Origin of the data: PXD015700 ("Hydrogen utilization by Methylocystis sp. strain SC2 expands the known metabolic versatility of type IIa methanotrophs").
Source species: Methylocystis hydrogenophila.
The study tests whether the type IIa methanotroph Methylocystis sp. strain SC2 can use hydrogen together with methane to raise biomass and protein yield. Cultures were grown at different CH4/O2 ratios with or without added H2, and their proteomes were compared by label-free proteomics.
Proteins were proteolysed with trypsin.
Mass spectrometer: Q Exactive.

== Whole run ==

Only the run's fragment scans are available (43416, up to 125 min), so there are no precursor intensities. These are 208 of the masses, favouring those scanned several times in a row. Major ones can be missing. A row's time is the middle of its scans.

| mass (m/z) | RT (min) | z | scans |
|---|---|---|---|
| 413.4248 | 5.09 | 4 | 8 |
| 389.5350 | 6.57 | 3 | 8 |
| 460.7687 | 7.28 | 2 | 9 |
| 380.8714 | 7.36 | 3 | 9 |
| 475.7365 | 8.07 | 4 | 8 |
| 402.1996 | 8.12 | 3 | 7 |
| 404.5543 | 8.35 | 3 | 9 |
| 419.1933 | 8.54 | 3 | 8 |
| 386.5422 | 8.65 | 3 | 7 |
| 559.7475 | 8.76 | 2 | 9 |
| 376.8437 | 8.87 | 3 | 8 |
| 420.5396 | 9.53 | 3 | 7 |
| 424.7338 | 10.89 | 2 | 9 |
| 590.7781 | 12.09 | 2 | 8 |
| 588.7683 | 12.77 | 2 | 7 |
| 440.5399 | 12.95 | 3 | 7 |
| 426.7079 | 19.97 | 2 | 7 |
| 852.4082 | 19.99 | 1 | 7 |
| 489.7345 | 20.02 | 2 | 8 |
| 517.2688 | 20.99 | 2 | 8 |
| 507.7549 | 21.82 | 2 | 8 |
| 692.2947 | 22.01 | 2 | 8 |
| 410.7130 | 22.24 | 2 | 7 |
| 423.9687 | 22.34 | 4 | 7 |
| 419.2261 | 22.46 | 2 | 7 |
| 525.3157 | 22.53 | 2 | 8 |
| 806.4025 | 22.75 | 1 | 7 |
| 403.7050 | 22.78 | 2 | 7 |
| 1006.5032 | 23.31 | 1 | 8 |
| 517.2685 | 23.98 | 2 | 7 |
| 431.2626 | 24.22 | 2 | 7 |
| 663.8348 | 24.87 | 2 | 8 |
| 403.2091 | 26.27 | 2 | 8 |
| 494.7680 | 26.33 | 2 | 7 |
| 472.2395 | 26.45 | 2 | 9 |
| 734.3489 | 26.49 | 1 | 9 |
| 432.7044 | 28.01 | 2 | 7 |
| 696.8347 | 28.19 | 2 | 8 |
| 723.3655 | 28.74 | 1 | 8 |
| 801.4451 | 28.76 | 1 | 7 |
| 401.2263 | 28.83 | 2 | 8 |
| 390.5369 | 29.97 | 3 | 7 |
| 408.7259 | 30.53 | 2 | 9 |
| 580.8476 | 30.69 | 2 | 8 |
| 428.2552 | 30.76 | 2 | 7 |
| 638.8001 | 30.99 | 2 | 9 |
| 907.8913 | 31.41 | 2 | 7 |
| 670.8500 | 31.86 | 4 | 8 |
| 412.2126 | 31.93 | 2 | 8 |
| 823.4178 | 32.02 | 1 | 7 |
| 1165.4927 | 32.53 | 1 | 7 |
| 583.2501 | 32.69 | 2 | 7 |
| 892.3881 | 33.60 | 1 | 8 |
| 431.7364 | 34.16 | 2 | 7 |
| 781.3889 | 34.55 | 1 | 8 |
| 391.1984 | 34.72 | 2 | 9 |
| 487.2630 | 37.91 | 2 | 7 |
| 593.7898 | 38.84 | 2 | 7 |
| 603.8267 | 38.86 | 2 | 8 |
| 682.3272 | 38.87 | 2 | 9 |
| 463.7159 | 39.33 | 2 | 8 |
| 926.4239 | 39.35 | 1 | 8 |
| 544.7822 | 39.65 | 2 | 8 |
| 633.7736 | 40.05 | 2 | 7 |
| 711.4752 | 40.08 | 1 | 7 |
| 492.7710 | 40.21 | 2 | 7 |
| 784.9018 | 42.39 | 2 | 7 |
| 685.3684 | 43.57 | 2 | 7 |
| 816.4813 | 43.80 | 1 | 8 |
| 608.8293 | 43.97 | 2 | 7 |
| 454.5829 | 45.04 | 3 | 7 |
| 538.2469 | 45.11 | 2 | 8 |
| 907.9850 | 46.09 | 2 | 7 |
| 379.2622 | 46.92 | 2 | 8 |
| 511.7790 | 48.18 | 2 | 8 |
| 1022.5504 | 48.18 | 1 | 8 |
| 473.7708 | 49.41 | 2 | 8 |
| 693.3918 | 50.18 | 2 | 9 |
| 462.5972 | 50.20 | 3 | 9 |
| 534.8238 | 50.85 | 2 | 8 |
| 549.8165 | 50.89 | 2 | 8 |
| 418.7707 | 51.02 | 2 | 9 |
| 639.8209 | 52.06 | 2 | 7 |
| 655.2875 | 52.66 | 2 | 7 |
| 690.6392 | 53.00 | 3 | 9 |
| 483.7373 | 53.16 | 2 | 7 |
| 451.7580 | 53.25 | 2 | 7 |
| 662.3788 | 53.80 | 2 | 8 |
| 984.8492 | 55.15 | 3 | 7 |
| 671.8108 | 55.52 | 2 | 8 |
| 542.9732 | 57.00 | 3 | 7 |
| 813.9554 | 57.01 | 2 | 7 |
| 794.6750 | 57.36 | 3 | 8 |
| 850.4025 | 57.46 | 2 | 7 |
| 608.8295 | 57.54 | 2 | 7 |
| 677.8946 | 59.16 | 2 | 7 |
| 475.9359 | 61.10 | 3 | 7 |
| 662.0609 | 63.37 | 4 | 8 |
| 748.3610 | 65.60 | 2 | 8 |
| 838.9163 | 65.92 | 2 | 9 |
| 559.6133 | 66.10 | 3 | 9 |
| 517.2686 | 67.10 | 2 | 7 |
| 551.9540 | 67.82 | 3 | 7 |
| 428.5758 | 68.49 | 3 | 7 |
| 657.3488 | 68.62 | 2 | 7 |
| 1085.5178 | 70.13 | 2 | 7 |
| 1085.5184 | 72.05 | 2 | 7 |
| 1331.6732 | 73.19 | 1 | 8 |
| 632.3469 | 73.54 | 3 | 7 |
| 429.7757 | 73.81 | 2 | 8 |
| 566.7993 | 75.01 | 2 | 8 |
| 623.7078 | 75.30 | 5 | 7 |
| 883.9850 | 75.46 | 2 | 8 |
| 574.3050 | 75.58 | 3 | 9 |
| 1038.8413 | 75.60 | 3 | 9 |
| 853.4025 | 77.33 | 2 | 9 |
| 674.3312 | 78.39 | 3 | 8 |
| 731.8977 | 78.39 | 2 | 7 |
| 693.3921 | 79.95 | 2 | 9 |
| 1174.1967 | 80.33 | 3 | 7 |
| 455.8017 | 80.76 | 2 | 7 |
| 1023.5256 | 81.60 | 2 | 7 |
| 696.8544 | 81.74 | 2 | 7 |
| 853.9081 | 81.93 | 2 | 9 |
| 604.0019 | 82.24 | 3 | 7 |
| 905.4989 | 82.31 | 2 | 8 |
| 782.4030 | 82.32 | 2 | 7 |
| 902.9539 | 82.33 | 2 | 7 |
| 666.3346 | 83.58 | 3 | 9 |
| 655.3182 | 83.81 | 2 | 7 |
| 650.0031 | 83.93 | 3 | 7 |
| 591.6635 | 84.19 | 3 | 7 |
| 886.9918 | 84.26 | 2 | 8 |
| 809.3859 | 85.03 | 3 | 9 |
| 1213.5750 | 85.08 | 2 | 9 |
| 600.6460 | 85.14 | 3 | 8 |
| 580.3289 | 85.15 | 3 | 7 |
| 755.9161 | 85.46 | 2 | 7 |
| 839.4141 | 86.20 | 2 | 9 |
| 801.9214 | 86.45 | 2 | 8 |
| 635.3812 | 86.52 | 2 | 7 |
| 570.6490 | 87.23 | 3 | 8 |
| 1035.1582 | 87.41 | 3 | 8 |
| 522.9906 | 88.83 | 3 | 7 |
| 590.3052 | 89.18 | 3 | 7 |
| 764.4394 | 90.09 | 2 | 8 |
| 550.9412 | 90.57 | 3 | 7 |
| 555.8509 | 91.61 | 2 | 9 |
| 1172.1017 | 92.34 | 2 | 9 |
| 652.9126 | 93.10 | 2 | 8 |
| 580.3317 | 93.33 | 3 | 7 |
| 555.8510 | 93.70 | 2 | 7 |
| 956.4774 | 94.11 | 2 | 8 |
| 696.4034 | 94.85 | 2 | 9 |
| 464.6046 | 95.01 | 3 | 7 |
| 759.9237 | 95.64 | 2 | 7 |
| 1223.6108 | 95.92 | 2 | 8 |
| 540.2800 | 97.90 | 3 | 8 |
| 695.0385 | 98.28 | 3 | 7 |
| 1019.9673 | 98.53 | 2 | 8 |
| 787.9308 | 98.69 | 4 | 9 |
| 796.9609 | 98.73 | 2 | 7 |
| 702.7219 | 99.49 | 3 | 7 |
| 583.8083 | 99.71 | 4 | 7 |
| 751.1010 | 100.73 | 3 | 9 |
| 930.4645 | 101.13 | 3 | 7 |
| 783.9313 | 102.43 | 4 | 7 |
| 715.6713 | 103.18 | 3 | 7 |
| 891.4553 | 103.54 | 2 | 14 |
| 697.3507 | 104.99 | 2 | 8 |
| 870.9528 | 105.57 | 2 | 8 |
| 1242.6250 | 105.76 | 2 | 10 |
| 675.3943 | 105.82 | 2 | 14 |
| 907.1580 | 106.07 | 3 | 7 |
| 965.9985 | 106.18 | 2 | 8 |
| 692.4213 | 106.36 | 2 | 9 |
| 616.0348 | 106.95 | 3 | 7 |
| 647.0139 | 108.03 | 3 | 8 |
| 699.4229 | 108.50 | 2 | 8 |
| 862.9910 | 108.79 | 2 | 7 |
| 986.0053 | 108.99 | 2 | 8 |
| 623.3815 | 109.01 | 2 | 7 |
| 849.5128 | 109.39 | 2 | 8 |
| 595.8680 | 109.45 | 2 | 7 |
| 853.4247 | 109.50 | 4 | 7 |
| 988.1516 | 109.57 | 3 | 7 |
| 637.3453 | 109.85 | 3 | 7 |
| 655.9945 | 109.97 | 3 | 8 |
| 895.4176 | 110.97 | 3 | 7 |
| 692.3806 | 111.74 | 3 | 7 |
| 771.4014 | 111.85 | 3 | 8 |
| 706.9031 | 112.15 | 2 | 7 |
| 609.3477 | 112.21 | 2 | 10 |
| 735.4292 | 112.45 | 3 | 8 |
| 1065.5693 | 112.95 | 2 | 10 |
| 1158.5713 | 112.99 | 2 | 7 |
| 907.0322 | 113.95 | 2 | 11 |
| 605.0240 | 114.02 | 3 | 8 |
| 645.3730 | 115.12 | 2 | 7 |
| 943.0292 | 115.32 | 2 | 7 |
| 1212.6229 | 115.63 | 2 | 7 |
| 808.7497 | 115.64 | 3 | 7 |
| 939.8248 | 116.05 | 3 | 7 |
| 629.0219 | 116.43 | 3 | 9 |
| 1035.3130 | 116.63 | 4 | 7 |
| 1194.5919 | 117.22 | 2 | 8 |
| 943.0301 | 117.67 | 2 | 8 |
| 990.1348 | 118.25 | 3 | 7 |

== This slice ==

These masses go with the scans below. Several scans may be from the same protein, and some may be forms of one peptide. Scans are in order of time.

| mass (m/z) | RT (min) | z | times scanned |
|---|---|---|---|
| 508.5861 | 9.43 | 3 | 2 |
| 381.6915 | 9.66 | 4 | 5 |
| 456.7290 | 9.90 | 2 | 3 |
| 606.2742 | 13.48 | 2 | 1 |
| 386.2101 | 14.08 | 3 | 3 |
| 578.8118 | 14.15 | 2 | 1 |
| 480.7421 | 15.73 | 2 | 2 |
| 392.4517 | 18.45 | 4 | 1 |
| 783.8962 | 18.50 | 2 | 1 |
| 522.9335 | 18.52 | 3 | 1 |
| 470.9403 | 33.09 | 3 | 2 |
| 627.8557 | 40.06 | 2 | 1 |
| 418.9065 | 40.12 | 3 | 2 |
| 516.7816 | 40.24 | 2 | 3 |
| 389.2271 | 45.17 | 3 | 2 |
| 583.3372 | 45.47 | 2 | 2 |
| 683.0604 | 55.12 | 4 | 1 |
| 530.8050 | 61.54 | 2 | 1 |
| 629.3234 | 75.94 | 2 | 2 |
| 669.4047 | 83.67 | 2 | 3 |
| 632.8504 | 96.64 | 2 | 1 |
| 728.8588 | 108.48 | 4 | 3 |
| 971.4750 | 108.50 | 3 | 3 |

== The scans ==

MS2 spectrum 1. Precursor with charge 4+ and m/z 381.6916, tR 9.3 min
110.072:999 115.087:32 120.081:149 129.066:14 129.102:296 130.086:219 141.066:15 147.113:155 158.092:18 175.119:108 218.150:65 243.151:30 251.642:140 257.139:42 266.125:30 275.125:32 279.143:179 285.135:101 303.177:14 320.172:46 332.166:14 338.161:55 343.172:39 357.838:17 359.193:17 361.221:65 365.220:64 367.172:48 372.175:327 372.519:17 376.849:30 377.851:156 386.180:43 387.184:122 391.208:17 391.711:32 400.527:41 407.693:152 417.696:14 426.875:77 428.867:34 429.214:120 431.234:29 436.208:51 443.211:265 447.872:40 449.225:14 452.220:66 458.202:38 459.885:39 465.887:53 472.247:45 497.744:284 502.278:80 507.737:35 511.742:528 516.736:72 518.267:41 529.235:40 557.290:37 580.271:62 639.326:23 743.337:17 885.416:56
Plausible peptides: none found

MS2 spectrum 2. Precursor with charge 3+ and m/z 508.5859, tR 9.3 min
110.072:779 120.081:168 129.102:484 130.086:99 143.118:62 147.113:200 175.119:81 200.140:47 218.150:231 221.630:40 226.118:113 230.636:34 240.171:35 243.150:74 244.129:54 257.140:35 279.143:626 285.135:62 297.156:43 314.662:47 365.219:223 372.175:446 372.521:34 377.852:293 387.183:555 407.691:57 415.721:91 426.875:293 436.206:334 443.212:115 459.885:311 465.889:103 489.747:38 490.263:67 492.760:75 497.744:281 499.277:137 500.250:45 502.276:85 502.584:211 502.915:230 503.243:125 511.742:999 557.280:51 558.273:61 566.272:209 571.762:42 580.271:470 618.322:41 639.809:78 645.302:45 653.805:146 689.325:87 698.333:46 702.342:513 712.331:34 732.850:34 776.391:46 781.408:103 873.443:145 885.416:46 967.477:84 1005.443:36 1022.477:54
Plausible peptides: unknown

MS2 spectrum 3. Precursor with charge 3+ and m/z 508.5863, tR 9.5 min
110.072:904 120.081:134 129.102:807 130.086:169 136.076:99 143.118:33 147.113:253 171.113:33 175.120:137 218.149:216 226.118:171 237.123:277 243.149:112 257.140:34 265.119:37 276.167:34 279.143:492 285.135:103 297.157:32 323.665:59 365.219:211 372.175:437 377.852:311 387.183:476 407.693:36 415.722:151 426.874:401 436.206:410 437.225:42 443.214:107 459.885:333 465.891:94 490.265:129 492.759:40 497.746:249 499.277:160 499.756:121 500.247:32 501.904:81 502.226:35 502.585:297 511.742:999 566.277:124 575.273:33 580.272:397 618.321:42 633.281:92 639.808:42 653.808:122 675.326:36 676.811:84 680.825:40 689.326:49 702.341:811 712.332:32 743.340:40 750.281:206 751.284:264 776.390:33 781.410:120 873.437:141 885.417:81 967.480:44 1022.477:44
Plausible peptides: {"RRD(me)DADAAHHFAK": "speculative, 35%", "RRDD(me)ADAAHHFAK": "speculative, 35%", "R(me)RDDADAAHHFAK": "speculative, 10%", "RR(me)DDADAAHHFAK": "speculative, 10%"}
From: Heme biosynthesis protein HemY (F7D13_09305, A0ABX6EHG0, Methylocystis rosea)
Interpreted peaks (top candidate): 511.742 -> b9^2, 110.072 -> imm(H), 129.102 -> y1-H2O, 279.143 -> b4^2, 372.175 -> b6^2, 580.272 -> b10^2, 502.585 -> precursor-H2O^3, 147.113 -> y1, 218.149 -> y2, 365.219 -> y3, 130.086 -> y1-NH3, 120.081 -> imm(F), 653.808 -> b11^2, 781.410 -> y7, 443.214 -> b8^2, 285.135 -> HF internal, 885.417 -> b8, 689.326 -> b12^2, 1022.477 -> b9, 967.480 -> y9, 743.340 -> b6, 407.693 -> b7^2, 675.326 -> y12-H2O^2, 257.140 -> HF-CO internal

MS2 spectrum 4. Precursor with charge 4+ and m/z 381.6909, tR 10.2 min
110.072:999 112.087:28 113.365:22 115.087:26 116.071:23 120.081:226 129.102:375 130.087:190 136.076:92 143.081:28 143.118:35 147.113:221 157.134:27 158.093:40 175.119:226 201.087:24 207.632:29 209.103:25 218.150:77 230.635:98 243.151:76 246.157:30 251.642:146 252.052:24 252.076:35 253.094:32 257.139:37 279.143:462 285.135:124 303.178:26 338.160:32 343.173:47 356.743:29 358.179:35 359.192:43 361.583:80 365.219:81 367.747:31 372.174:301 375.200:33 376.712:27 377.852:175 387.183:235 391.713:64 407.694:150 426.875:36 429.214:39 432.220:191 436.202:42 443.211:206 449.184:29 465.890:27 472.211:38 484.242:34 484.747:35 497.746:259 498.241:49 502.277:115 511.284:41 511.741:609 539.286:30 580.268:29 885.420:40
Plausible peptides: {"RRDD(me)ADAAHHFAK": "speculative, 35%", "RRD(me)DADAAHHFAK": "speculative, 35%", "R(me)RDDADAAHHFAK": "speculative, 10%", "RR(me)DDADAAHHFAK": "speculative, 10%"}
From: Heme biosynthesis protein HemY (F7D13_09305, A0ABX6EHG0, Methylocystis rosea)
Interpreted peaks (top candidate): 110.072 -> imm(H), 511.741 -> b9^2, 279.143 -> b4^2, 129.102 -> y1-H2O, 372.174 -> b6^2, 387.183 -> b10^3, 120.081 -> imm(F), 147.113 -> y1, 443.211 -> b8^2, 130.087 -> y1-NH3, 407.694 -> b7^2, 251.642 -> y4^2, 285.135 -> HF internal, 502.277 -> y4, 365.219 -> y3, 218.150 -> y2, 436.202 -> b11^3, 885.420 -> b8, 472.211 -> RDD(me)A internal, 257.139 -> HF-CO internal, 484.747 -> y9^2 iso1, 484.242 -> y9^2, 580.268 -> b10^2, 143.081 -> AA internal, 112.087 -> imm(R-NH3), 115.087 -> AA-CO internal, 209.103 -> AH internal, 201.087 -> D(me)A internal

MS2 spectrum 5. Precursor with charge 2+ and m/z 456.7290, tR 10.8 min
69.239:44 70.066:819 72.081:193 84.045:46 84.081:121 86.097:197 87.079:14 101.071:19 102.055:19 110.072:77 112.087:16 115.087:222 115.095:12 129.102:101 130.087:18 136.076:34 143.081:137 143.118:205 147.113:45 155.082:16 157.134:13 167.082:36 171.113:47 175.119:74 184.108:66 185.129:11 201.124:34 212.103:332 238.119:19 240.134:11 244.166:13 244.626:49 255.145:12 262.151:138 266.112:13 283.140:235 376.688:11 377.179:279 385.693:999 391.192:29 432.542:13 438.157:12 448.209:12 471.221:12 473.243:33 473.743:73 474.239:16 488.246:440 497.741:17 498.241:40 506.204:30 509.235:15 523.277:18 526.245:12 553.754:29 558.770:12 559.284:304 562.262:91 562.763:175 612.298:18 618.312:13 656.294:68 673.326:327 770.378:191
Plausible peptides: {"AAPNAPESR": "firm, 99%"}
From: Heme biosynthesis protein HemY (F7D13_09305, A0ABX6EHG0, Methylocystis rosea)
Interpreted peaks: 385.693 -> y7^2, 70.066 -> imm(P), 488.246 -> y4, 212.103 -> PN internal, 673.326 -> y6, 559.284 -> y5, 377.179 -> y7-NH3^2, 283.140 -> APN internal, 115.087 -> a2, 770.378 -> y7, 262.151 -> y2, 143.081 -> b2, 175.119 -> y1, 656.294 -> y6-NH3, 184.108 -> PN-CO internal, 244.626 -> y4^2, 84.045 -> imm(E-H2O), 391.192 -> y3, 102.055 -> imm(E), 112.087 -> imm(R-NH3), 509.235 -> PNAPE internal, 471.221 -> y4-NH3, 240.134 -> b3, 376.688 -> y7-H2O^2

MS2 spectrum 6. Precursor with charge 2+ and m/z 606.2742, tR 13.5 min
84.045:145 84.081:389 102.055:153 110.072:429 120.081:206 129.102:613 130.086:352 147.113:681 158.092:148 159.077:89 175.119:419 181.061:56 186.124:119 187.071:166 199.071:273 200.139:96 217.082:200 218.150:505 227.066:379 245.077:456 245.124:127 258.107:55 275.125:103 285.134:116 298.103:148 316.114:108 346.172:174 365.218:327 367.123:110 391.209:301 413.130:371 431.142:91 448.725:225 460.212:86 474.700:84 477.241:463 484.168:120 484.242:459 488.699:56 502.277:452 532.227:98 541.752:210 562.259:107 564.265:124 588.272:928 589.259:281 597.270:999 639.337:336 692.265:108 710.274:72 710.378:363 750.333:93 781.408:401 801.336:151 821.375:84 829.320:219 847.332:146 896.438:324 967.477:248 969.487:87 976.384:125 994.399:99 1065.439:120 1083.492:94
Plausible peptides: not identified

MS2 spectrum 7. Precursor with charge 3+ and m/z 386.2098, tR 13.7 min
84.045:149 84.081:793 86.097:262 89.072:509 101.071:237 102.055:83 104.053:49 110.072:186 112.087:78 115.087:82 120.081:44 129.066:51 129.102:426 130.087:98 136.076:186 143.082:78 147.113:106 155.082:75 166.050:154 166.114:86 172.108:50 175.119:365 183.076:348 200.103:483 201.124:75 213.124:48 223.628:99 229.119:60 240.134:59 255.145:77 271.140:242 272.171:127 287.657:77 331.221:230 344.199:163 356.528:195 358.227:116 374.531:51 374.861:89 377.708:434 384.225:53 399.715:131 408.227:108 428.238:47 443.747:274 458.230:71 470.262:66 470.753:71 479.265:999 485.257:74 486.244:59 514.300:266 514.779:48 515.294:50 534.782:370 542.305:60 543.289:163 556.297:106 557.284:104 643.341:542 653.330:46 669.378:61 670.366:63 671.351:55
Plausible peptides: {"AQAAQLAGDRR": "firm, 99%"}
From: Heme biosynthesis protein HemY (F7D13_09305, A0ABX6EHG0, Methylocystis rosea)
Interpreted peaks: 479.265 -> y9^2, 200.103 -> b2, 534.782 -> y10-NH3^2, 175.119 -> y1, 183.076 -> b2-NH3, 443.747 -> y8^2, 86.097 -> imm(L/I), 271.140 -> b3, 101.071 -> imm(Q), 331.221 -> y2, 344.199 -> y6^2, 543.289 -> y10^2, 84.045 -> imm(Q-NH3), 399.715 -> y7-NH3^2, 408.227 -> y7^2, 556.297 -> y5-H2O, 557.284 -> y5-NH3, 223.628 -> y3^2, 166.114 -> y2^2, 115.087 -> AA-CO internal, 143.082 -> AA internal, 112.087 -> imm(R-NH3), 287.657 -> y5^2, 485.257 -> y4-H2O, 470.753 -> y9-NH3^2, 470.262 -> y9-H2O^2, 670.366 -> y6-NH3, 669.378 -> y6-H2O, 486.244 -> y4-NH3, 384.225 -> AAQL internal, 129.066 -> AG internal, 172.108 -> a2, 428.238 -> y3-H2O

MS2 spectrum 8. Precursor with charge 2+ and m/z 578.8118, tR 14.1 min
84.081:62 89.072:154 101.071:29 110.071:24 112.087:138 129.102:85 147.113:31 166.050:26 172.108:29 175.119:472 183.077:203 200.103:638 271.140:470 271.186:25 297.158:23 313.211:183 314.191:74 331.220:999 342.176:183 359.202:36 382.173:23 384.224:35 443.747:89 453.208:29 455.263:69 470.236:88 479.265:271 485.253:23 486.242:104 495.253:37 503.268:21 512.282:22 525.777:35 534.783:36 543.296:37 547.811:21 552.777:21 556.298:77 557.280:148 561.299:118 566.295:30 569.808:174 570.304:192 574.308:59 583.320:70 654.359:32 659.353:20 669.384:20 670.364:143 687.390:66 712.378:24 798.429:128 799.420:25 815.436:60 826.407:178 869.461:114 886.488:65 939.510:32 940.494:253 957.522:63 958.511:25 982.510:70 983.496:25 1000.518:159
Same neutral mass as scan 7, at another charge and at about the same time. Shared peaks include that scan's b2, b3, y1, y2, y8^2, y9^2 and y10^2.
Plausible peptides: {"AQAAQLAGDRR": "firm, 99%"}
From: Heme biosynthesis protein HemY (F7D13_09305, A0ABX6EHG0, Methylocystis rosea)
Interpreted peaks: 331.220 -> y2, 200.103 -> b2, 175.119 -> y1, 271.140 -> b3, 479.265 -> y9^2, 940.494 -> y9-NH3, 183.077 -> b2-NH3, 570.304 -> precursor-NH3^2, 313.211 -> y2-H2O, 342.176 -> b4, 826.407 -> b9, 569.808 -> precursor-H2O^2, 557.280 -> y5-NH3, 670.364 -> y6-NH3, 112.087 -> imm(R-NH3), 798.429 -> y7-NH3, 869.461 -> y8-NH3, 486.242 -> y4-NH3, 443.747 -> y8^2, 470.236 -> b5, 556.298 -> y5-H2O, 314.191 -> y2-NH3, 583.320 -> b6, 982.510 -> b10, 687.390 -> y6, 886.488 -> y8, 957.522 -> y9, 574.308 -> y5, 543.296 -> y10^2, 534.783 -> y10-NH3^2, 384.224 -> AAQL internal, 654.359 -> b7, 939.510 -> y9-H2O, 566.295 -> b6-NH3, 453.208 -> b5-NH3, 101.071 -> imm(Q), 172.108 -> a2, 485.253 -> y4-H2O, 503.268 -> y4, 669.384 -> y6-H2O

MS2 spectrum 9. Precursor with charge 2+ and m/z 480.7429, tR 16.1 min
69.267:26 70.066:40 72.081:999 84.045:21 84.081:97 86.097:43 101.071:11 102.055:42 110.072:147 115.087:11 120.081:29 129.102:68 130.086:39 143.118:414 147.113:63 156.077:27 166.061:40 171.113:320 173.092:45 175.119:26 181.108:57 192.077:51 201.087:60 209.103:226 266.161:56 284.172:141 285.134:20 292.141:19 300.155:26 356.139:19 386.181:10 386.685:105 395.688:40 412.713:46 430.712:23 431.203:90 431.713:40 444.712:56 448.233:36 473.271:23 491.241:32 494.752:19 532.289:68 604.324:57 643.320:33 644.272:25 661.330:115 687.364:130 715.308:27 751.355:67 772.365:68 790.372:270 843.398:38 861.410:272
Plausible peptides: {"VAEETFHK": "firm, 99%"}
From: Heme biosynthesis protein HemY (F7D13_09305, A0ABX6EHG0, Methylocystis rosea)
Interpreted peaks: 72.081 -> imm(V), 143.118 -> a2, 171.113 -> b2, 861.410 -> y7, 790.372 -> y6, 110.072 -> imm(H), 284.172 -> y2, 661.330 -> y5, 386.685 -> y6-H2O^2, 84.081 -> imm(K-NH3), 772.365 -> y6-H2O, 532.289 -> y4, 129.102 -> y1-H2O, 147.113 -> y1, 201.087 -> AE internal, 266.161 -> y2-H2O, 173.092 -> AE-CO internal, 102.055 -> imm(E), 395.688 -> y6^2, 130.086 -> y1-NH3, 843.398 -> y7-H2O, 643.320 -> y5-H2O, 120.081 -> imm(F), 300.155 -> b3, 84.045 -> imm(E-H2O), 285.134 -> FH internal, 386.181 -> TFH internal

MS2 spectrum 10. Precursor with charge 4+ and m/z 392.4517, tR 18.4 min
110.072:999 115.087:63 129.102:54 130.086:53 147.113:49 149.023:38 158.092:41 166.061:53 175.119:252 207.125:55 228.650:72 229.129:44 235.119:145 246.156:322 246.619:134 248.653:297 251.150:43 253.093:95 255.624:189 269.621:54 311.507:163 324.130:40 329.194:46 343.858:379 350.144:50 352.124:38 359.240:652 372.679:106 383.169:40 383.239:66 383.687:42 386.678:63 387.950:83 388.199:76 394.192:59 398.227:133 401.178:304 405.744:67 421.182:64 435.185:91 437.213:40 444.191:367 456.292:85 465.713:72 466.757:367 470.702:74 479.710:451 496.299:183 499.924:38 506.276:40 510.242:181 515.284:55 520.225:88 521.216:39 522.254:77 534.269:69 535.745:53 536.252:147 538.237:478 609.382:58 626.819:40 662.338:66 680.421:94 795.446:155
Plausible peptides: {"ERDHPHDALHLAR": "firm, 99%"}
From: Heme biosynthesis protein HemY (F7D13_09305, A0ABX6EHG0, Methylocystis rosea)
Interpreted peaks: 110.072 -> imm(H), 359.240 -> y3, 538.237 -> b4, 479.710 -> b8^2, 343.858 -> y9^3, 466.757 -> y8^2, 444.191 -> b7^2, 246.156 -> y2, 401.178 -> b3, 248.653 -> y4^2, 175.119 -> y1, 496.299 -> y4, 510.242 -> a4, 311.507 -> y8^3, 795.446 -> y7, 536.252 -> b9^2, 235.119 -> HP internal, 398.227 -> y7^2, 253.093 -> DH internal, 680.421 -> y6, 435.185 -> b7-H2O^2, 520.225 -> b4-H2O, 387.950 -> precursor-H2O^4, 388.199 -> precursor-NH3^4, 470.702 -> b8-H2O^2, 534.269 -> PHDAL internal, 421.182 -> PHDA internal, 386.678 -> b6^2, 609.382 -> y5, 207.125 -> HP-CO internal, 515.284 -> y9^2, 269.621 -> b4^2, 350.144 -> DHP internal, 229.129 -> y2-NH3, 251.150 -> LH internal, 158.092 -> y1-NH3, 437.213 -> HDAL internal, 383.169 -> b3-H2O, 324.130 -> HDA internal, 506.276 -> y9-H2O^2

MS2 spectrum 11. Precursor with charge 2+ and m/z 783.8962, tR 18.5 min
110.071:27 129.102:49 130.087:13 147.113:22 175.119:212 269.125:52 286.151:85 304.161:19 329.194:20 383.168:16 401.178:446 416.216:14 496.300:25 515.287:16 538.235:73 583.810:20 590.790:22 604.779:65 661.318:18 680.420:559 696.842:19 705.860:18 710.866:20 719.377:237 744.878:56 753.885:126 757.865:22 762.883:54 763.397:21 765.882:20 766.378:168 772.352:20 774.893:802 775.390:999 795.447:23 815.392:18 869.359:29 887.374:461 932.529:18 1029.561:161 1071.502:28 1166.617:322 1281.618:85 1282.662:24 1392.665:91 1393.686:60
Same neutral mass as scan 10, in a different charge state and at about the same time. The peaks in common include that scan's b3, b4, y1, y4, y6, y7 and y9^2.
Plausible peptides: {"ERDHPHDALHLAR": "firm, 99%"}
From: Heme biosynthesis protein HemY (F7D13_09305, A0ABX6EHG0, Methylocystis rosea)
Interpreted peaks: 775.390 -> precursor-NH3^2, 774.893 -> precursor-H2O^2, 680.420 -> y6, 887.374 -> b7, 401.178 -> b3, 1166.617 -> y10, 719.377 -> y12^2, 175.119 -> y1, 1029.561 -> y9, 1392.665 -> b12, 286.151 -> b2, 538.235 -> b4, 604.779 -> b10^2, 269.125 -> b2-NH3, 869.359 -> b7-H2O, 1071.502 -> b9, 110.071 -> imm(H), 496.300 -> y4, 795.447 -> y7, 710.866 -> y12-NH3^2, 583.810 -> y10^2, 772.352 -> b6, 696.842 -> b12^2, 661.318 -> b11^2, 515.287 -> y9^2, 383.168 -> b3-H2O

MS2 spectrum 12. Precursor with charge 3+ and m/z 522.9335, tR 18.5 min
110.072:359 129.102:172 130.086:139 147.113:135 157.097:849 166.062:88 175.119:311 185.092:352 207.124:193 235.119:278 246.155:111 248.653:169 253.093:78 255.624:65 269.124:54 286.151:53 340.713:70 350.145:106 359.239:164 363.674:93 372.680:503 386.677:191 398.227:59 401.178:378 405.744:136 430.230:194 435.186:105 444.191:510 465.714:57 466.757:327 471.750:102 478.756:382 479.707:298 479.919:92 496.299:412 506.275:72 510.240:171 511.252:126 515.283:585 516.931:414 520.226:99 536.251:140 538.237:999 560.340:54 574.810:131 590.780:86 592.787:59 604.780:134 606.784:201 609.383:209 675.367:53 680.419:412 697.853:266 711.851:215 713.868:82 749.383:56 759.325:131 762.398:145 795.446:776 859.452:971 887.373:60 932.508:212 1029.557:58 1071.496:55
The same neutral mass as scan 11, at another charge and at about the same time. Shared peaks include that scan's b9, b10^2, y1, y4, y6, y7, y9 and y9^2.
Plausible peptides: {"ERDHPHDALHLAR": "firm, 99%"}
From: Heme biosynthesis protein HemY (F7D13_09305, A0ABX6EHG0, Methylocystis rosea)
Interpreted peaks: 538.237 -> b4, 795.446 -> y7, 515.283 -> y9^2, 444.191 -> b7^2, 516.931 -> precursor-H2O^3, 496.299 -> y4, 680.419 -> y6, 401.178 -> b3, 110.072 -> imm(H), 466.757 -> y8^2, 175.119 -> y1, 479.707 -> b8^2, 235.119 -> HP internal, 932.508 -> y8, 609.383 -> y5, 207.124 -> HP-CO internal, 386.677 -> b6^2, 510.240 -> a4, 248.653 -> y4^2, 359.239 -> y3, 536.251 -> b9^2, 604.780 -> b10^2, 574.810 -> y10-H2O^2, 246.155 -> y2, 350.145 -> DHP internal, 435.186 -> b7-H2O^2, 520.226 -> b4-H2O, 479.919 -> y12^3, 253.093 -> DH internal, 506.275 -> y9-H2O^2, 340.713 -> y6^2, 887.373 -> b7, 398.227 -> y7^2, 1029.557 -> y9, 1071.496 -> b9, 269.124 -> b2-NH3, 286.151 -> b2

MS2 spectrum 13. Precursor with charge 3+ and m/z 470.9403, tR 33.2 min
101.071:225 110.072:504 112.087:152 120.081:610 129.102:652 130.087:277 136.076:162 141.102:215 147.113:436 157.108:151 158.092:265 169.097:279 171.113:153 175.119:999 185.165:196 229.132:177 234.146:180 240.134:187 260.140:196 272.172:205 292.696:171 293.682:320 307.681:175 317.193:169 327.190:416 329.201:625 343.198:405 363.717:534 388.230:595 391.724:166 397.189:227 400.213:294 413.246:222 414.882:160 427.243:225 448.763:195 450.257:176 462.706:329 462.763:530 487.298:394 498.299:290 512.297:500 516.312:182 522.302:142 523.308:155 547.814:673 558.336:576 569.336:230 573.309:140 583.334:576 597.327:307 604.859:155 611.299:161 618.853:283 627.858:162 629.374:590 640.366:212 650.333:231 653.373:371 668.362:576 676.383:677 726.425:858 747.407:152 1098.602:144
Plausible peptides: {"RRPGFAPAAVAAAR": "firm, 99%"}
From: Heme biosynthesis protein HemY (F7D13_09305, A0ABX6EHG0, Methylocystis rosea)
Interpreted peaks: 175.119 -> y1, 726.425 -> y8, 547.814 -> b11^2, 120.081 -> imm(F), 388.230 -> y4, 629.374 -> y7, 583.334 -> b12^2, 668.362 -> b6-NH3, 558.336 -> y6, 363.717 -> y8^2, 462.763 -> b9^2, 512.297 -> b10^2, 343.198 -> b6^2, 487.298 -> y5, 597.327 -> b5-NH3, 618.853 -> b13^2, 169.097 -> AP internal, 158.092 -> y1-NH3, 427.243 -> b8^2, 141.102 -> AP-CO internal, 240.134 -> APA internal, 234.146 -> b4^2, 229.132 -> y2-NH3, 450.257 -> b4-NH3, 307.681 -> b5^2, 317.193 -> y3, 391.724 -> b7^2, 627.858 -> y13^2, 171.113 -> AV internal, 112.087 -> imm(R-NH3), 157.108 -> b2^2, 1098.602 -> y12

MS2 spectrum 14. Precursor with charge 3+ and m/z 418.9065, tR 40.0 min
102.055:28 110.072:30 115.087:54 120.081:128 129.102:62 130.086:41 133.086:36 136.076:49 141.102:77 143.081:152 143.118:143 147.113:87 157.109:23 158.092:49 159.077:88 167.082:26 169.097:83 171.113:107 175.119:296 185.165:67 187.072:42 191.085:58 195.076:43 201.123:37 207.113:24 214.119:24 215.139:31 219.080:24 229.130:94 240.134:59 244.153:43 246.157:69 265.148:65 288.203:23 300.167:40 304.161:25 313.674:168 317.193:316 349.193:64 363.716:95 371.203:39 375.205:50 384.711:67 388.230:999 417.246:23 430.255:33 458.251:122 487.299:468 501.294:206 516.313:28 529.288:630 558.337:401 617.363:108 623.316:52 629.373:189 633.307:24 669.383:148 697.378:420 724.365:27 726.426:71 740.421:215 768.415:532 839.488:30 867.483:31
Relative to scan 13, this peptide measures about 156.10 Da lighter. The peaks in common include that scan's y1, y3, y4, y5, y6, y7, y8 and y8^2. Moved by the same mass, divided by the ion's charge: scan 13's b6^2 to 265.148 (b5^2 here), b7^2 to 313.674 (b6^2 here), b8^2 to 349.193 (b7^2 here), b9^2 to 384.711 (b8^2 here).
Plausible peptides: {"RPGFAPAAVAAAR": "firm, 99%"}
From: Heme biosynthesis protein HemY (F7D13_09305, A0ABX6EHG0, Methylocystis rosea)
Interpreted peaks: 388.230 -> y4, 529.288 -> b5, 768.415 -> b8, 487.299 -> y5, 697.378 -> b7, 558.337 -> y6, 317.193 -> y3, 175.119 -> y1, 740.421 -> a8, 501.294 -> a5, 629.373 -> y7, 313.674 -> b6^2, 143.081 -> AA internal, 669.383 -> a7, 143.118 -> AV-CO internal, 120.081 -> imm(F), 458.251 -> b4, 171.113 -> AV internal, 363.716 -> y8^2, 229.130 -> y2-NH3, 169.097 -> AP internal, 141.102 -> AP-CO internal, 726.426 -> y8, 246.157 -> y2, 384.711 -> b8^2, 265.148 -> b5^2, 349.193 -> b7^2, 240.134 -> APA internal, 115.087 -> AA-CO internal, 158.092 -> y1-NH3, 244.153 -> y5^2, 300.167 -> y3-NH3, 371.203 -> y4-NH3, 430.255 -> a4, 867.483 -> b9, 839.488 -> a9, 214.119 -> AAA internal, 157.109 -> y1-H2O

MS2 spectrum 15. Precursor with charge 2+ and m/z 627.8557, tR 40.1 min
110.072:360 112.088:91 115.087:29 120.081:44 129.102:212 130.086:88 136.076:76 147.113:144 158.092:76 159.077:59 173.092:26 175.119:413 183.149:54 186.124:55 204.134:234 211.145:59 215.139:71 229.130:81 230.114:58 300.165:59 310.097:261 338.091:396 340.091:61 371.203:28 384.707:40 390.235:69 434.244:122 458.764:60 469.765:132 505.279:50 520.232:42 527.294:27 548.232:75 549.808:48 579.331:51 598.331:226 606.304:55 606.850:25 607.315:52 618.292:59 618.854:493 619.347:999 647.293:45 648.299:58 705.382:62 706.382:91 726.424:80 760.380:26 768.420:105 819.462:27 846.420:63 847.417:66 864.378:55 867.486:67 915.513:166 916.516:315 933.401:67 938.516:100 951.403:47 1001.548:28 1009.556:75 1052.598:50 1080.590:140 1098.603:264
The same neutral mass as scan 14, in a different charge state and at about the same time. Shared peaks include scan 14's b8, b8^2, b9, y1 and y8.
Plausible peptides: {"RPGFAPAAVAAAR": "firm, 99%"}
From: Heme biosynthesis protein HemY (F7D13_09305, A0ABX6EHG0, Methylocystis rosea)
Interpreted peaks: 619.347 -> precursor-NH3^2, 618.854 -> precursor-H2O^2, 175.119 -> y1, 1098.603 -> y12, 1080.590 -> b12, 469.765 -> b10^2, 434.244 -> b9^2, 768.420 -> b8, 938.516 -> b10, 112.088 -> imm(R-NH3), 229.130 -> y2-NH3, 726.424 -> y8, 158.092 -> y1-NH3, 1009.556 -> b11, 867.486 -> b9, 300.165 -> y3-NH3, 505.279 -> b11^2, 1052.598 -> a12, 549.808 -> y12^2, 120.081 -> imm(F), 384.707 -> b8^2, 1001.548 -> y11, 371.203 -> y4-NH3

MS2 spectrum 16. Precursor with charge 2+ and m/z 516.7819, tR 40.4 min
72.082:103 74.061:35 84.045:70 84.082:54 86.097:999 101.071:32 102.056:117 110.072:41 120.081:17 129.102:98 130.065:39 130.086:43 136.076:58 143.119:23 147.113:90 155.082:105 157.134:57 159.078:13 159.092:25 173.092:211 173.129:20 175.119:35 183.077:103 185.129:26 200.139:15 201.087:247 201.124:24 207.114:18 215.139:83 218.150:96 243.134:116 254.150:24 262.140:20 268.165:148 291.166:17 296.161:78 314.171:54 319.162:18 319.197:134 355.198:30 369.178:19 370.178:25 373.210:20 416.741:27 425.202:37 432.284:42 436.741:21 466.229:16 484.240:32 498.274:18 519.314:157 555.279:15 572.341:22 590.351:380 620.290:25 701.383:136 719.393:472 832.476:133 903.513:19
Plausible peptides: {"EAIEASLTAK": "firm, 99%"}
From: Heme biosynthesis protein HemY (F7D13_09305, A0ABX6EHG0, Methylocystis rosea)
Interpreted peaks: 86.097 -> imm(L/I), 719.393 -> y7, 590.351 -> y6, 201.087 -> b2, 173.092 -> a2, 519.314 -> y5, 701.383 -> y7-H2O, 319.197 -> y3, 832.476 -> y8, 102.056 -> a1, 243.134 -> IE internal, 183.077 -> b2-H2O, 129.102 -> y1-H2O, 218.150 -> y2, 147.113 -> y1, 215.139 -> LT internal, 296.161 -> b3-H2O, 84.045 -> imm(E-H2O), 157.134 -> AI-CO internal, 314.171 -> b3, 84.082 -> imm(K-NH3), 130.086 -> y1-NH3, 432.284 -> y4, 425.202 -> b4-H2O, 74.061 -> imm(T), 416.741 -> y8^2, 185.129 -> AI internal, 201.124 -> y2-NH3, 572.341 -> y6-H2O, 373.210 -> ASLT internal, 903.513 -> y9, 200.139 -> y2-H2O, 159.078 -> AS internal

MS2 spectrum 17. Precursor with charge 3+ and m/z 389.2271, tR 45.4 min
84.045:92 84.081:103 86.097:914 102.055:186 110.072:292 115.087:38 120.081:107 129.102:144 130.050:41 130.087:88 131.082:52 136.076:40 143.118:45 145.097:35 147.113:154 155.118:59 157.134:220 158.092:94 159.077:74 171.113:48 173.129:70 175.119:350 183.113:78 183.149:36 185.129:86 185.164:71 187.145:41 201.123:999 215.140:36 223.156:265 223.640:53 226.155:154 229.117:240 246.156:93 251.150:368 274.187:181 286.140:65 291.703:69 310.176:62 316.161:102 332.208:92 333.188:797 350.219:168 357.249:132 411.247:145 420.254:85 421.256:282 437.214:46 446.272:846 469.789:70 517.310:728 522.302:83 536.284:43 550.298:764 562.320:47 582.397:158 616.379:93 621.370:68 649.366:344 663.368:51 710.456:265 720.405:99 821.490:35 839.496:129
Plausible peptides: {"HIVAEVALSAR": "firm, 99%"}
From: Heme biosynthesis protein HemY (F7D13_09305, A0ABX6EHG0, Methylocystis rosea)
Interpreted peaks: 201.123 -> LS internal, 86.097 -> imm(L/I), 446.272 -> y4, 333.188 -> y3, 550.298 -> b5, 517.310 -> y5, 251.150 -> b2, 175.119 -> y1, 649.366 -> b6, 110.072 -> imm(H), 421.256 -> b4, 223.156 -> a2, 229.117 -> EV internal, 157.134 -> AL-CO internal, 102.055 -> imm(E), 350.219 -> b3, 316.161 -> y3-NH3, 720.405 -> b7, 158.092 -> y1-NH3, 246.156 -> y2, 616.379 -> y6, 332.208 -> b3-H2O, 84.045 -> imm(E-H2O), 185.129 -> AL internal, 522.302 -> a5, 183.113 -> LS-H2O internal, 159.077 -> SA internal, 173.129 -> LS-CO internal, 621.370 -> a6, 223.640 -> y4^2, 131.082 -> SA-CO internal, 171.113 -> VA internal, 143.118 -> VA-CO internal

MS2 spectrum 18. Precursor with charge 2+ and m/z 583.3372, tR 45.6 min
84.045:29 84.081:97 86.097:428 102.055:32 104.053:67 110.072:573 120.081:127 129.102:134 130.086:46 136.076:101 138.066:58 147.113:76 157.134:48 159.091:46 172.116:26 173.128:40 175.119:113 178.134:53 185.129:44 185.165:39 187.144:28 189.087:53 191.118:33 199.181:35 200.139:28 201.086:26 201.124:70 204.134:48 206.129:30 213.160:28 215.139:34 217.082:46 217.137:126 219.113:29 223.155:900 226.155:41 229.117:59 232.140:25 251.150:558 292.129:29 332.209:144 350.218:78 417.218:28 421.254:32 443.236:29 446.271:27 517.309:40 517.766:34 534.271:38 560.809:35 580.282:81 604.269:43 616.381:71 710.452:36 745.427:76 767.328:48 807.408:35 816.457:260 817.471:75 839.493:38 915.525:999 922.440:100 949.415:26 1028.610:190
The same neutral mass as scan 17, at another charge and at about the same time. Recurring here: scan 17's b2, b3, b4, y1, y4, y5 and y6.
Plausible peptides: {"HIVAEVALSAR": "firm, 99%"}
From: Heme biosynthesis protein HemY (F7D13_09305, A0ABX6EHG0, Methylocystis rosea)
Interpreted peaks: 915.525 -> y9, 223.155 -> a2, 110.072 -> imm(H), 251.150 -> b2, 86.097 -> imm(L/I), 816.457 -> y8, 1028.610 -> y10, 332.209 -> b3-H2O, 175.119 -> y1, 350.218 -> b3, 745.427 -> y7, 616.381 -> y6, 201.124 -> LS internal, 229.117 -> EV internal, 157.134 -> AL-CO internal, 185.129 -> AL internal, 173.128 -> LS-CO internal, 517.309 -> y5, 185.165 -> IV-CO internal, 421.254 -> b4, 102.055 -> imm(E), 84.045 -> imm(E-H2O), 213.160 -> IV internal, 446.271 -> y4, 201.086 -> AE internal

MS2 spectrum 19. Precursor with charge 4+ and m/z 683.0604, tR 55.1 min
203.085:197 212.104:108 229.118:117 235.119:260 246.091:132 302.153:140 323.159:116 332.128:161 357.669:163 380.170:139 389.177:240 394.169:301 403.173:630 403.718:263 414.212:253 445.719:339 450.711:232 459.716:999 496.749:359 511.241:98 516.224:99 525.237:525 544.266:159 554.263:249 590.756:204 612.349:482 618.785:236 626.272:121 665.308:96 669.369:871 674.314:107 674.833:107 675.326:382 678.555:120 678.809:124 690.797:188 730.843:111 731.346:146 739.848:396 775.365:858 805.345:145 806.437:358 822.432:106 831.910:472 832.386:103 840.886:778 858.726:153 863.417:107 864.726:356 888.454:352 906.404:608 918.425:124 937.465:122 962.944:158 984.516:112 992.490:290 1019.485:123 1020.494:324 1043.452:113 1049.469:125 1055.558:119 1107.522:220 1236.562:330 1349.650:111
Plausible peptides: {"HPTAHTC(cam)LMMAEIEDGEHGPSGPVR": "firm, 99%"}
From: Heme biosynthesis protein HemY (F7D13_09305, A0ABX6EHG0, Methylocystis rosea)
Interpreted peaks: 459.716 -> b8^2, 669.369 -> y7, 775.365 -> y15^2, 840.886 -> y16^2, 403.173 -> b7^2, 906.404 -> y17^2, 525.237 -> b9^2, 612.349 -> y6, 739.848 -> y14^2, 675.326 -> y13^2, 496.749 -> y10^2, 864.726 -> y24^3, 1236.562 -> y12, 394.169 -> b10^3, 992.490 -> y10, 403.718 -> y8^2, 235.119 -> b2, 554.263 -> y11^2, 618.785 -> y12^2, 450.711 -> b8-H2O^2, 1107.522 -> y11, 590.756 -> b10^2, 203.085 -> MA internal, 690.797 -> b12^2, 332.128 -> MAE internal, 544.266 -> b5, 962.944 -> y18^2, 731.346 -> y14-H2O^2 iso1, 805.345 -> b7, 1049.469 -> b9, 678.809 -> precursor-NH3^4, 918.425 -> b8, 626.272 -> b11^2, 678.555 -> precursor-H2O^4, 323.159 -> b6^2, 1349.650 -> y13, 730.843 -> y14-H2O^2

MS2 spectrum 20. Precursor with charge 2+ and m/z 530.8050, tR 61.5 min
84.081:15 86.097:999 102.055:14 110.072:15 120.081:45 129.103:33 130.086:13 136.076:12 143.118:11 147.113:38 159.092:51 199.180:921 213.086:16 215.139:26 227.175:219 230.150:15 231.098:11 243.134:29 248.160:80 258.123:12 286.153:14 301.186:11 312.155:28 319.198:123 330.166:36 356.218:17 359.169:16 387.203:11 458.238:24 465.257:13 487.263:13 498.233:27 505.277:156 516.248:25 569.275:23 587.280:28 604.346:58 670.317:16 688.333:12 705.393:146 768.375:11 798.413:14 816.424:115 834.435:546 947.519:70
Plausible peptides: {"LIETVWATK": "firm, 99%"}
From: Heme biosynthesis protein HemY (F7D13_09305, A0ABX6EHG0, Methylocystis rosea)
Interpreted peaks: 86.097 -> imm(L/I), 199.180 -> a2, 834.435 -> y7, 227.175 -> b2, 505.277 -> y4, 705.393 -> y6, 319.198 -> y3, 816.424 -> y7-H2O, 248.160 -> y2, 947.519 -> y8, 604.346 -> y5, 159.092 -> imm(W), 147.113 -> y1, 330.166 -> ETV internal, 129.103 -> y1-H2O, 243.134 -> IE internal, 312.155 -> ETV-H2O internal, 215.139 -> IE-CO internal, 516.248 -> ETVW internal, 458.238 -> TVWA internal, 356.218 -> b3, 359.169 -> WAT internal, 213.086 -> ET-H2O internal, 230.150 -> y2-H2O, 84.081 -> imm(K-NH3), 102.055 -> imm(E), 286.153 -> VW internal, 465.257 -> y8-H2O^2, 487.263 -> y4-H2O, 130.086 -> y1-NH3, 258.123 -> WA internal, 301.186 -> y3-H2O, 231.098 -> ET internal, 387.203 -> TVW internal

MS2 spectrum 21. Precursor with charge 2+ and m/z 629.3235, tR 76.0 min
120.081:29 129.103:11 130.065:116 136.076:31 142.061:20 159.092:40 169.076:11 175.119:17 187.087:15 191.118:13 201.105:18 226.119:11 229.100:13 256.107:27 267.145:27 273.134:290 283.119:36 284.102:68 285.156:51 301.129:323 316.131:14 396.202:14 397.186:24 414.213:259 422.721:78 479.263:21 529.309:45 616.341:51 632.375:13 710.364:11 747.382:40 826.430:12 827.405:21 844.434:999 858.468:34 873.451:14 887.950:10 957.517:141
Plausible peptides: {"NWLPMSPVTGR": "firm, 99%"}
From: a variant or close relative of Heme biosynthesis protein HemY (F7D13_09305, A0ABX6EHG0, Methylocystis rosea)
Interpreted peaks: 844.434 -> y8, 301.129 -> b2, 273.134 -> a2, 414.213 -> b3, 957.517 -> y9, 422.721 -> y8^2, 284.102 -> b2-NH3, 616.341 -> y6, 529.309 -> y5, 159.092 -> imm(W), 747.382 -> y7, 283.119 -> b2-H2O, 397.186 -> b3-NH3, 827.405 -> y8-NH3, 479.263 -> y9^2, 201.105 -> PM-CO internal, 175.119 -> y1, 396.202 -> b3-H2O, 316.131 -> PMS internal, 229.100 -> PM internal, 826.430 -> y8-H2O

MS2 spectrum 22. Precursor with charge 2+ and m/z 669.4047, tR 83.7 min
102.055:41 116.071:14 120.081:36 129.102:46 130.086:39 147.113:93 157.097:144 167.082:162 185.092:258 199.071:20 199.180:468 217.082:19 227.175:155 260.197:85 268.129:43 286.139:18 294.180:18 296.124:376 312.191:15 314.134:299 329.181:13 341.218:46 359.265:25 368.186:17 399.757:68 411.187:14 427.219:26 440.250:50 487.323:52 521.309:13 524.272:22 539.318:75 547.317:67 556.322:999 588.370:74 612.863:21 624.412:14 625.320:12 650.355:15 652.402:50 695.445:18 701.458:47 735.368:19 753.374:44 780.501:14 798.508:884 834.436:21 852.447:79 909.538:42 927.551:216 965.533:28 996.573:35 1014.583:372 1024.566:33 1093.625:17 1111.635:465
Plausible peptides: {"LLPSEPLTQVLK": "firm, 99%"}
From: Heme biosynthesis protein HemY (F7D13_09305, A0ABX6EHG0, Methylocystis rosea)
Interpreted peaks: 556.322 -> y10^2, 798.508 -> y7, 199.180 -> a2, 1111.635 -> y10, 296.124 -> PSE-H2O internal, 1014.583 -> y9, 314.134 -> PSE internal, 185.092 -> PS internal, 927.551 -> y8, 167.082 -> PS-H2O internal, 227.175 -> b2, 157.097 -> PS-CO internal, 147.113 -> y1, 260.197 -> y2, 539.318 -> PLTQV internal, 588.370 -> y5, 399.757 -> y7^2, 547.317 -> y10-H2O^2, 487.323 -> y4, 440.250 -> PLTQ internal, 652.402 -> PLTQVL internal, 701.458 -> y6, 129.102 -> y1-H2O, 341.218 -> QVL internal, 909.538 -> y8-H2O, 102.055 -> imm(E), 130.086 -> y1-NH3, 996.573 -> y9-H2O, 427.219 -> LPSE internal, 359.265 -> y3, 524.272 -> PSEPL internal, 612.863 -> y11^2, 199.071 -> SE-H2O internal, 217.082 -> SE internal, 294.180 -> PLT-H2O internal, 1093.625 -> y10-H2O, 312.191 -> PLT internal, 780.501 -> y7-H2O, 411.187 -> PSEP internal, 329.181 -> TQV internal, 625.320 -> PSEPLT internal

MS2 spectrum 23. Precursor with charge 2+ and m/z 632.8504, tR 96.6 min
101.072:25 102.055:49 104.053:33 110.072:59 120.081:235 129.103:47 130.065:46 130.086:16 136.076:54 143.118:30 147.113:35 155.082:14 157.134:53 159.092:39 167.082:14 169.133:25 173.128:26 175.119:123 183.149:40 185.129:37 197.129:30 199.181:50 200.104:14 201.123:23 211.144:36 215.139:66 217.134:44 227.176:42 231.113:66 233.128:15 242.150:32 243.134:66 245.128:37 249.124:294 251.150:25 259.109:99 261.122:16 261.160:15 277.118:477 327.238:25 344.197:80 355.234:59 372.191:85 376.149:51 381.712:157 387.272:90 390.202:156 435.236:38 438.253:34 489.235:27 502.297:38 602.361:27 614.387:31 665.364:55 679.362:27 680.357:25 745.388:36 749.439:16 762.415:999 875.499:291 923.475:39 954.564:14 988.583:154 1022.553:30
Plausible peptides: {"EFILPYDIVR": "firm, 99%"}
From: Ava_C0101 and related proteins (F7D13_13650, A0ABX6EJW9, Methylocystis rosea)
Interpreted peaks: 762.415 -> y6, 277.118 -> b2, 249.124 -> a2, 875.499 -> y7, 120.081 -> imm(F), 381.712 -> y6^2, 390.202 -> b3, 988.583 -> y8, 175.119 -> y1, 259.109 -> b2-H2O, 387.272 -> y3, 372.191 -> b3-H2O, 665.364 -> y5, 136.076 -> imm(Y), 376.149 -> PYD internal, 199.181 -> IL-CO internal, 102.055 -> a1, 227.176 -> IL internal, 183.149 -> LP-CO internal, 502.297 -> y4, 745.388 -> b6-H2O, 211.144 -> LP internal, 438.253 -> y7^2, 489.235 -> LPYD internal, 261.122 -> PY internal, 233.128 -> PY-CO internal, 261.160 -> FI internal

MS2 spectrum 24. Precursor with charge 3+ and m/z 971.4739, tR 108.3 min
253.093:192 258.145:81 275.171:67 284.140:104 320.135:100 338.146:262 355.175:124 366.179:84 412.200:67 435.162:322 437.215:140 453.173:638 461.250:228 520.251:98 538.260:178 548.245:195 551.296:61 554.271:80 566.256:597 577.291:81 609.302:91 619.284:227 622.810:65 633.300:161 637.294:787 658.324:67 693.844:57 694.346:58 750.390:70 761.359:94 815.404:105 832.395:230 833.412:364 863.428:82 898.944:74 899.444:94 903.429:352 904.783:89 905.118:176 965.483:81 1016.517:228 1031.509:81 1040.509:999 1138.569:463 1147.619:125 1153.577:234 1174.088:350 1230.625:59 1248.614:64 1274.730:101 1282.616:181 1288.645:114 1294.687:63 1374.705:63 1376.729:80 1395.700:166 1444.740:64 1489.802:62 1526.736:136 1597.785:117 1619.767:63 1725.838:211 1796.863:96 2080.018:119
Plausible peptides: {"EAHDIAPVPWAGAAMLEHLAAQGDWQK": "firm, 99%"}
From: Heme biosynthesis protein HemY (F7D13_09305, A0ABX6EHG0, Methylocystis rosea)
Interpreted peaks: 1040.509 -> y19^2, 637.294 -> b6, 453.173 -> b4, 566.256 -> b5, 1138.569 -> y21^2, 833.412 -> b8, 903.429 -> y8, 1174.088 -> y22^2, 435.162 -> b4-H2O, 338.146 -> b3, 1153.577 -> y10, 832.395 -> y7, 461.250 -> y3, 1016.517 -> y9, 619.284 -> b6-H2O, 1725.838 -> y16, 548.245 -> b5-H2O, 253.093 -> HD internal, 1282.616 -> y11, 538.260 -> a5, 905.118 -> y25^3 iso1, 1395.700 -> y12, 633.300 -> y5, 437.215 -> AHDI internal, 1526.736 -> y13, 355.175 -> PWA internal, 2080.018 -> y19, 1597.785 -> y14, 815.404 -> b8-H2O, 284.140 -> PW internal, 320.135 -> b3-H2O, 1796.863 -> y17, 761.359 -> y6, 899.444 -> y17^2 iso1, 609.302 -> a6, 904.783 -> y25^3, 366.179 -> HDI internal, 863.428 -> y16^2, 965.483 -> precursor-H2O^3, 258.145 -> y2-NH3, 577.291 -> y10^2, 1031.509 -> y19-H2O^2, 554.271 -> PWAGAA internal, 898.944 -> y17^2, 658.324 -> b13^2, 412.200 -> PWAG internal, 275.171 -> y2, 622.810 -> b12^2, 551.296 -> PVPWA internal, 1230.625 -> y23^2, 694.346 -> b14^2 iso1, 693.844 -> b14^2

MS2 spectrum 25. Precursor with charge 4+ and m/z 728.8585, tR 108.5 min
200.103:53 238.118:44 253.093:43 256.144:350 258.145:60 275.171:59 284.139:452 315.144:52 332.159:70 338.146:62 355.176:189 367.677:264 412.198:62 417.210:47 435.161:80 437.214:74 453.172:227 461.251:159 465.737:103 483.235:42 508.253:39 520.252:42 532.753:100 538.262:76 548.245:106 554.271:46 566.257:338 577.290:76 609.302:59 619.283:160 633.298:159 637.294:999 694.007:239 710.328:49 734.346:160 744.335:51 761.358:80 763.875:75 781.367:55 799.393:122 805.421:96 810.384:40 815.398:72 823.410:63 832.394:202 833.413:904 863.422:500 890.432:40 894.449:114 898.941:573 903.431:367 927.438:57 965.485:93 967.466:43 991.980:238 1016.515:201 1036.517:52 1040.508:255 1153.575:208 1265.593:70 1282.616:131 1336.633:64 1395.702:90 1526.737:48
Same neutral mass as scan 24, in a different charge state and at about the same time. Shared peaks include that scan's y10, y10^2, y11, y12, y13, y16^2, y17^2 and y19^2.
Plausible peptides: {"EAHDIAPVPWAGAAMLEHLAAQGDWQK": "firm, 99%"}
From: Heme biosynthesis protein HemY (F7D13_09305, A0ABX6EHG0, Methylocystis rosea)
Interpreted peaks: 637.294 -> b6, 833.413 -> b8, 898.941 -> y17^2, 863.422 -> y16^2, 284.139 -> PW internal, 903.431 -> y8, 256.144 -> PW-CO internal, 566.257 -> b5, 367.677 -> b7^2, 1040.508 -> y19^2, 694.007 -> y19^3, 991.980 -> y18^2, 453.172 -> b4, 1153.575 -> y10, 832.394 -> y7, 1016.515 -> y9, 355.176 -> PWA internal, 619.283 -> b6-H2O, 734.346 -> b7, 461.251 -> y3, 633.298 -> y5, 1282.616 -> y11, 799.393 -> y14^2, 548.245 -> b5-H2O, 465.737 -> b9^2, 805.421 -> a8, 1395.702 -> y12, 761.358 -> y6, 435.161 -> b4-H2O, 577.290 -> y10^2, 538.262 -> a5, 763.875 -> y13^2, 437.214 -> AHDI internal, 815.398 -> b8-H2O, 1265.593 -> y11-NH3, 412.198 -> PWAG internal, 338.146 -> b3, 258.145 -> y2-NH3, 609.302 -> a6, 275.171 -> y2, 200.103 -> AQ internal, 315.144 -> WQ internal, 744.335 -> y6-NH3, 1526.737 -> y13, 417.210 -> b8^2, 554.271 -> PWAGAA internal, 253.093 -> HD internal, 483.235 -> PWAGA internal, 890.432 -> y17-NH3^2

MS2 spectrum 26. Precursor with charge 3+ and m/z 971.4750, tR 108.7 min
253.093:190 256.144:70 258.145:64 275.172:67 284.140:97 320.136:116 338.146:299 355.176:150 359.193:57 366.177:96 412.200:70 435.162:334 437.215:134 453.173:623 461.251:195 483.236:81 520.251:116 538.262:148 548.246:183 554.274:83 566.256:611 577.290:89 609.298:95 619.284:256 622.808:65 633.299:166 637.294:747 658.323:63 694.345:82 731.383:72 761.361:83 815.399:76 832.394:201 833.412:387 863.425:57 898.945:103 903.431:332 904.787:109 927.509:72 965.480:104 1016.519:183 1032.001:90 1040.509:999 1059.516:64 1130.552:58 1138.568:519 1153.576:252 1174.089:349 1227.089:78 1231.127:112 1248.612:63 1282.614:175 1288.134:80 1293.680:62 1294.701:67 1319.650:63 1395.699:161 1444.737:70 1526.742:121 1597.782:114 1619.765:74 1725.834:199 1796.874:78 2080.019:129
The same neutral mass as scan 25, at another charge and at about the same time. The peaks in common include scan 25's y10, y10^2, y11, y12, y13, y16^2, y17^2 and y19^2.
Plausible peptides: {"EAHDIAPVPWAGAAMLEHLAAQGDWQK": "firm, 99%"}
From: Heme biosynthesis protein HemY (F7D13_09305, A0ABX6EHG0, Methylocystis rosea)
Interpreted peaks: 1040.509 -> y19^2, 637.294 -> b6, 453.173 -> b4, 566.256 -> b5, 1138.568 -> y21^2, 833.412 -> b8, 1174.089 -> y22^2, 435.162 -> b4-H2O, 903.431 -> y8, 338.146 -> b3, 619.284 -> b6-H2O, 1153.576 -> y10, 832.394 -> y7, 1725.834 -> y16, 461.251 -> y3, 253.093 -> HD internal, 548.246 -> b5-H2O, 1016.519 -> y9, 1282.614 -> y11, 633.299 -> y5, 1395.699 -> y12, 355.176 -> PWA internal, 538.262 -> a5, 437.215 -> AHDI internal, 2080.019 -> y19, 1526.742 -> y13, 320.136 -> b3-H2O, 1597.782 -> y14, 904.787 -> y25^3, 965.480 -> precursor-H2O^3, 898.945 -> y17^2, 284.140 -> PW internal, 366.177 -> HDI internal, 609.298 -> a6, 1032.001 -> b20-H2O^2, 577.290 -> y10^2, 554.274 -> PWAGAA internal, 761.361 -> y6, 483.236 -> PWAGA internal, 1288.134 -> y24^2, 1796.874 -> y17, 815.399 -> b8-H2O, 256.144 -> PW-CO internal, 412.200 -> PWAG internal, 275.172 -> y2, 622.808 -> b12^2, 258.145 -> y2-NH3, 658.323 -> b13^2, 863.425 -> y16^2

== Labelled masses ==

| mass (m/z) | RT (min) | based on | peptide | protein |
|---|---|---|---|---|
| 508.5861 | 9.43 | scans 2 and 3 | RRD(me)DADAAHHFAK (site uncertain) | Heme biosynthesis protein HemY (A0ABX6EHG0) |
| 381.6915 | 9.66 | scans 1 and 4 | RRDD(me)ADAAHHFAK (site uncertain) | Heme biosynthesis protein HemY (A0ABX6EHG0) |
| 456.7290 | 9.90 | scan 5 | AAPNAPESR | Heme biosynthesis protein HemY (A0ABX6EHG0) |
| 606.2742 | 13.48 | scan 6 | not assigned | - |
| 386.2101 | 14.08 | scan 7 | AQAAQLAGDRR | Heme biosynthesis protein HemY (A0ABX6EHG0) |
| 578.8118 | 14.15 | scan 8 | AQAAQLAGDRR | Heme biosynthesis protein HemY (A0ABX6EHG0) |
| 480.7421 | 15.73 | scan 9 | VAEETFHK | Heme biosynthesis protein HemY (A0ABX6EHG0) |
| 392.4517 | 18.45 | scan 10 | ERDHPHDALHLAR | Heme biosynthesis protein HemY (A0ABX6EHG0) |
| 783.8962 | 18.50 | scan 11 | ERDHPHDALHLAR | Heme biosynthesis protein HemY (A0ABX6EHG0) |
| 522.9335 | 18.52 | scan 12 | ERDHPHDALHLAR | Heme biosynthesis protein HemY (A0ABX6EHG0) |
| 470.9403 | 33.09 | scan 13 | RRPGFAPAAVAAAR | Heme biosynthesis protein HemY (A0ABX6EHG0) |
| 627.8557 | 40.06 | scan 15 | RPGFAPAAVAAAR | Heme biosynthesis protein HemY (A0ABX6EHG0) |
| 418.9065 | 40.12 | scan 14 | RPGFAPAAVAAAR | Heme biosynthesis protein HemY (A0ABX6EHG0) |
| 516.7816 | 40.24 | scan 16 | EAIEASLTAK | Heme biosynthesis protein HemY (A0ABX6EHG0) |
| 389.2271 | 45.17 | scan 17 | HIVAEVALSAR | Heme biosynthesis protein HemY (A0ABX6EHG0) |
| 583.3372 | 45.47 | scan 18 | HIVAEVALSAR | Heme biosynthesis protein HemY (A0ABX6EHG0) |
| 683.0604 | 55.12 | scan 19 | HPTAHTC(cam)LMMAEIEDGEHGPSGPVR | Heme biosynthesis protein HemY (A0ABX6EHG0) |
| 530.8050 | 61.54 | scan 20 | LIETVWATK | Heme biosynthesis protein HemY (A0ABX6EHG0) |
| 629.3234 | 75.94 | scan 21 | NWLPMSPVTGR | a variant or close relative of Heme biosynthesis protein HemY (A0ABX6EHG0) |
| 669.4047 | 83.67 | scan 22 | LLPSEPLTQVLK | Heme biosynthesis protein HemY (A0ABX6EHG0) |
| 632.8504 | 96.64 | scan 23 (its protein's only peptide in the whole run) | EFILPYDIVR | Ava_C0101 and related proteins (A0ABX6EJW9) (rests on one peptide) |
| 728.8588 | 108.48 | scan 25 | EAHDIAPVPWAGAAMLEHLAAQGDWQK | Heme biosynthesis protein HemY (A0ABX6EHG0) |
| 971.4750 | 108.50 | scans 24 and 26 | EAHDIAPVPWAGAAMLEHLAAQGDWQK | Heme biosynthesis protein HemY (A0ABX6EHG0) |

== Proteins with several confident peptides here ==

- Scans 3, 4, 5, 7, 8, 9, 10, 11, 12, 13, 14, 15, 16, 17, 18, 19, 20, 21, 22, 24, 25 and 26: 14 peptides of Heme biosynthesis protein HemY (F7D13_09305, A0ABX6EHG0, Methylocystis rosea) or of its close relatives.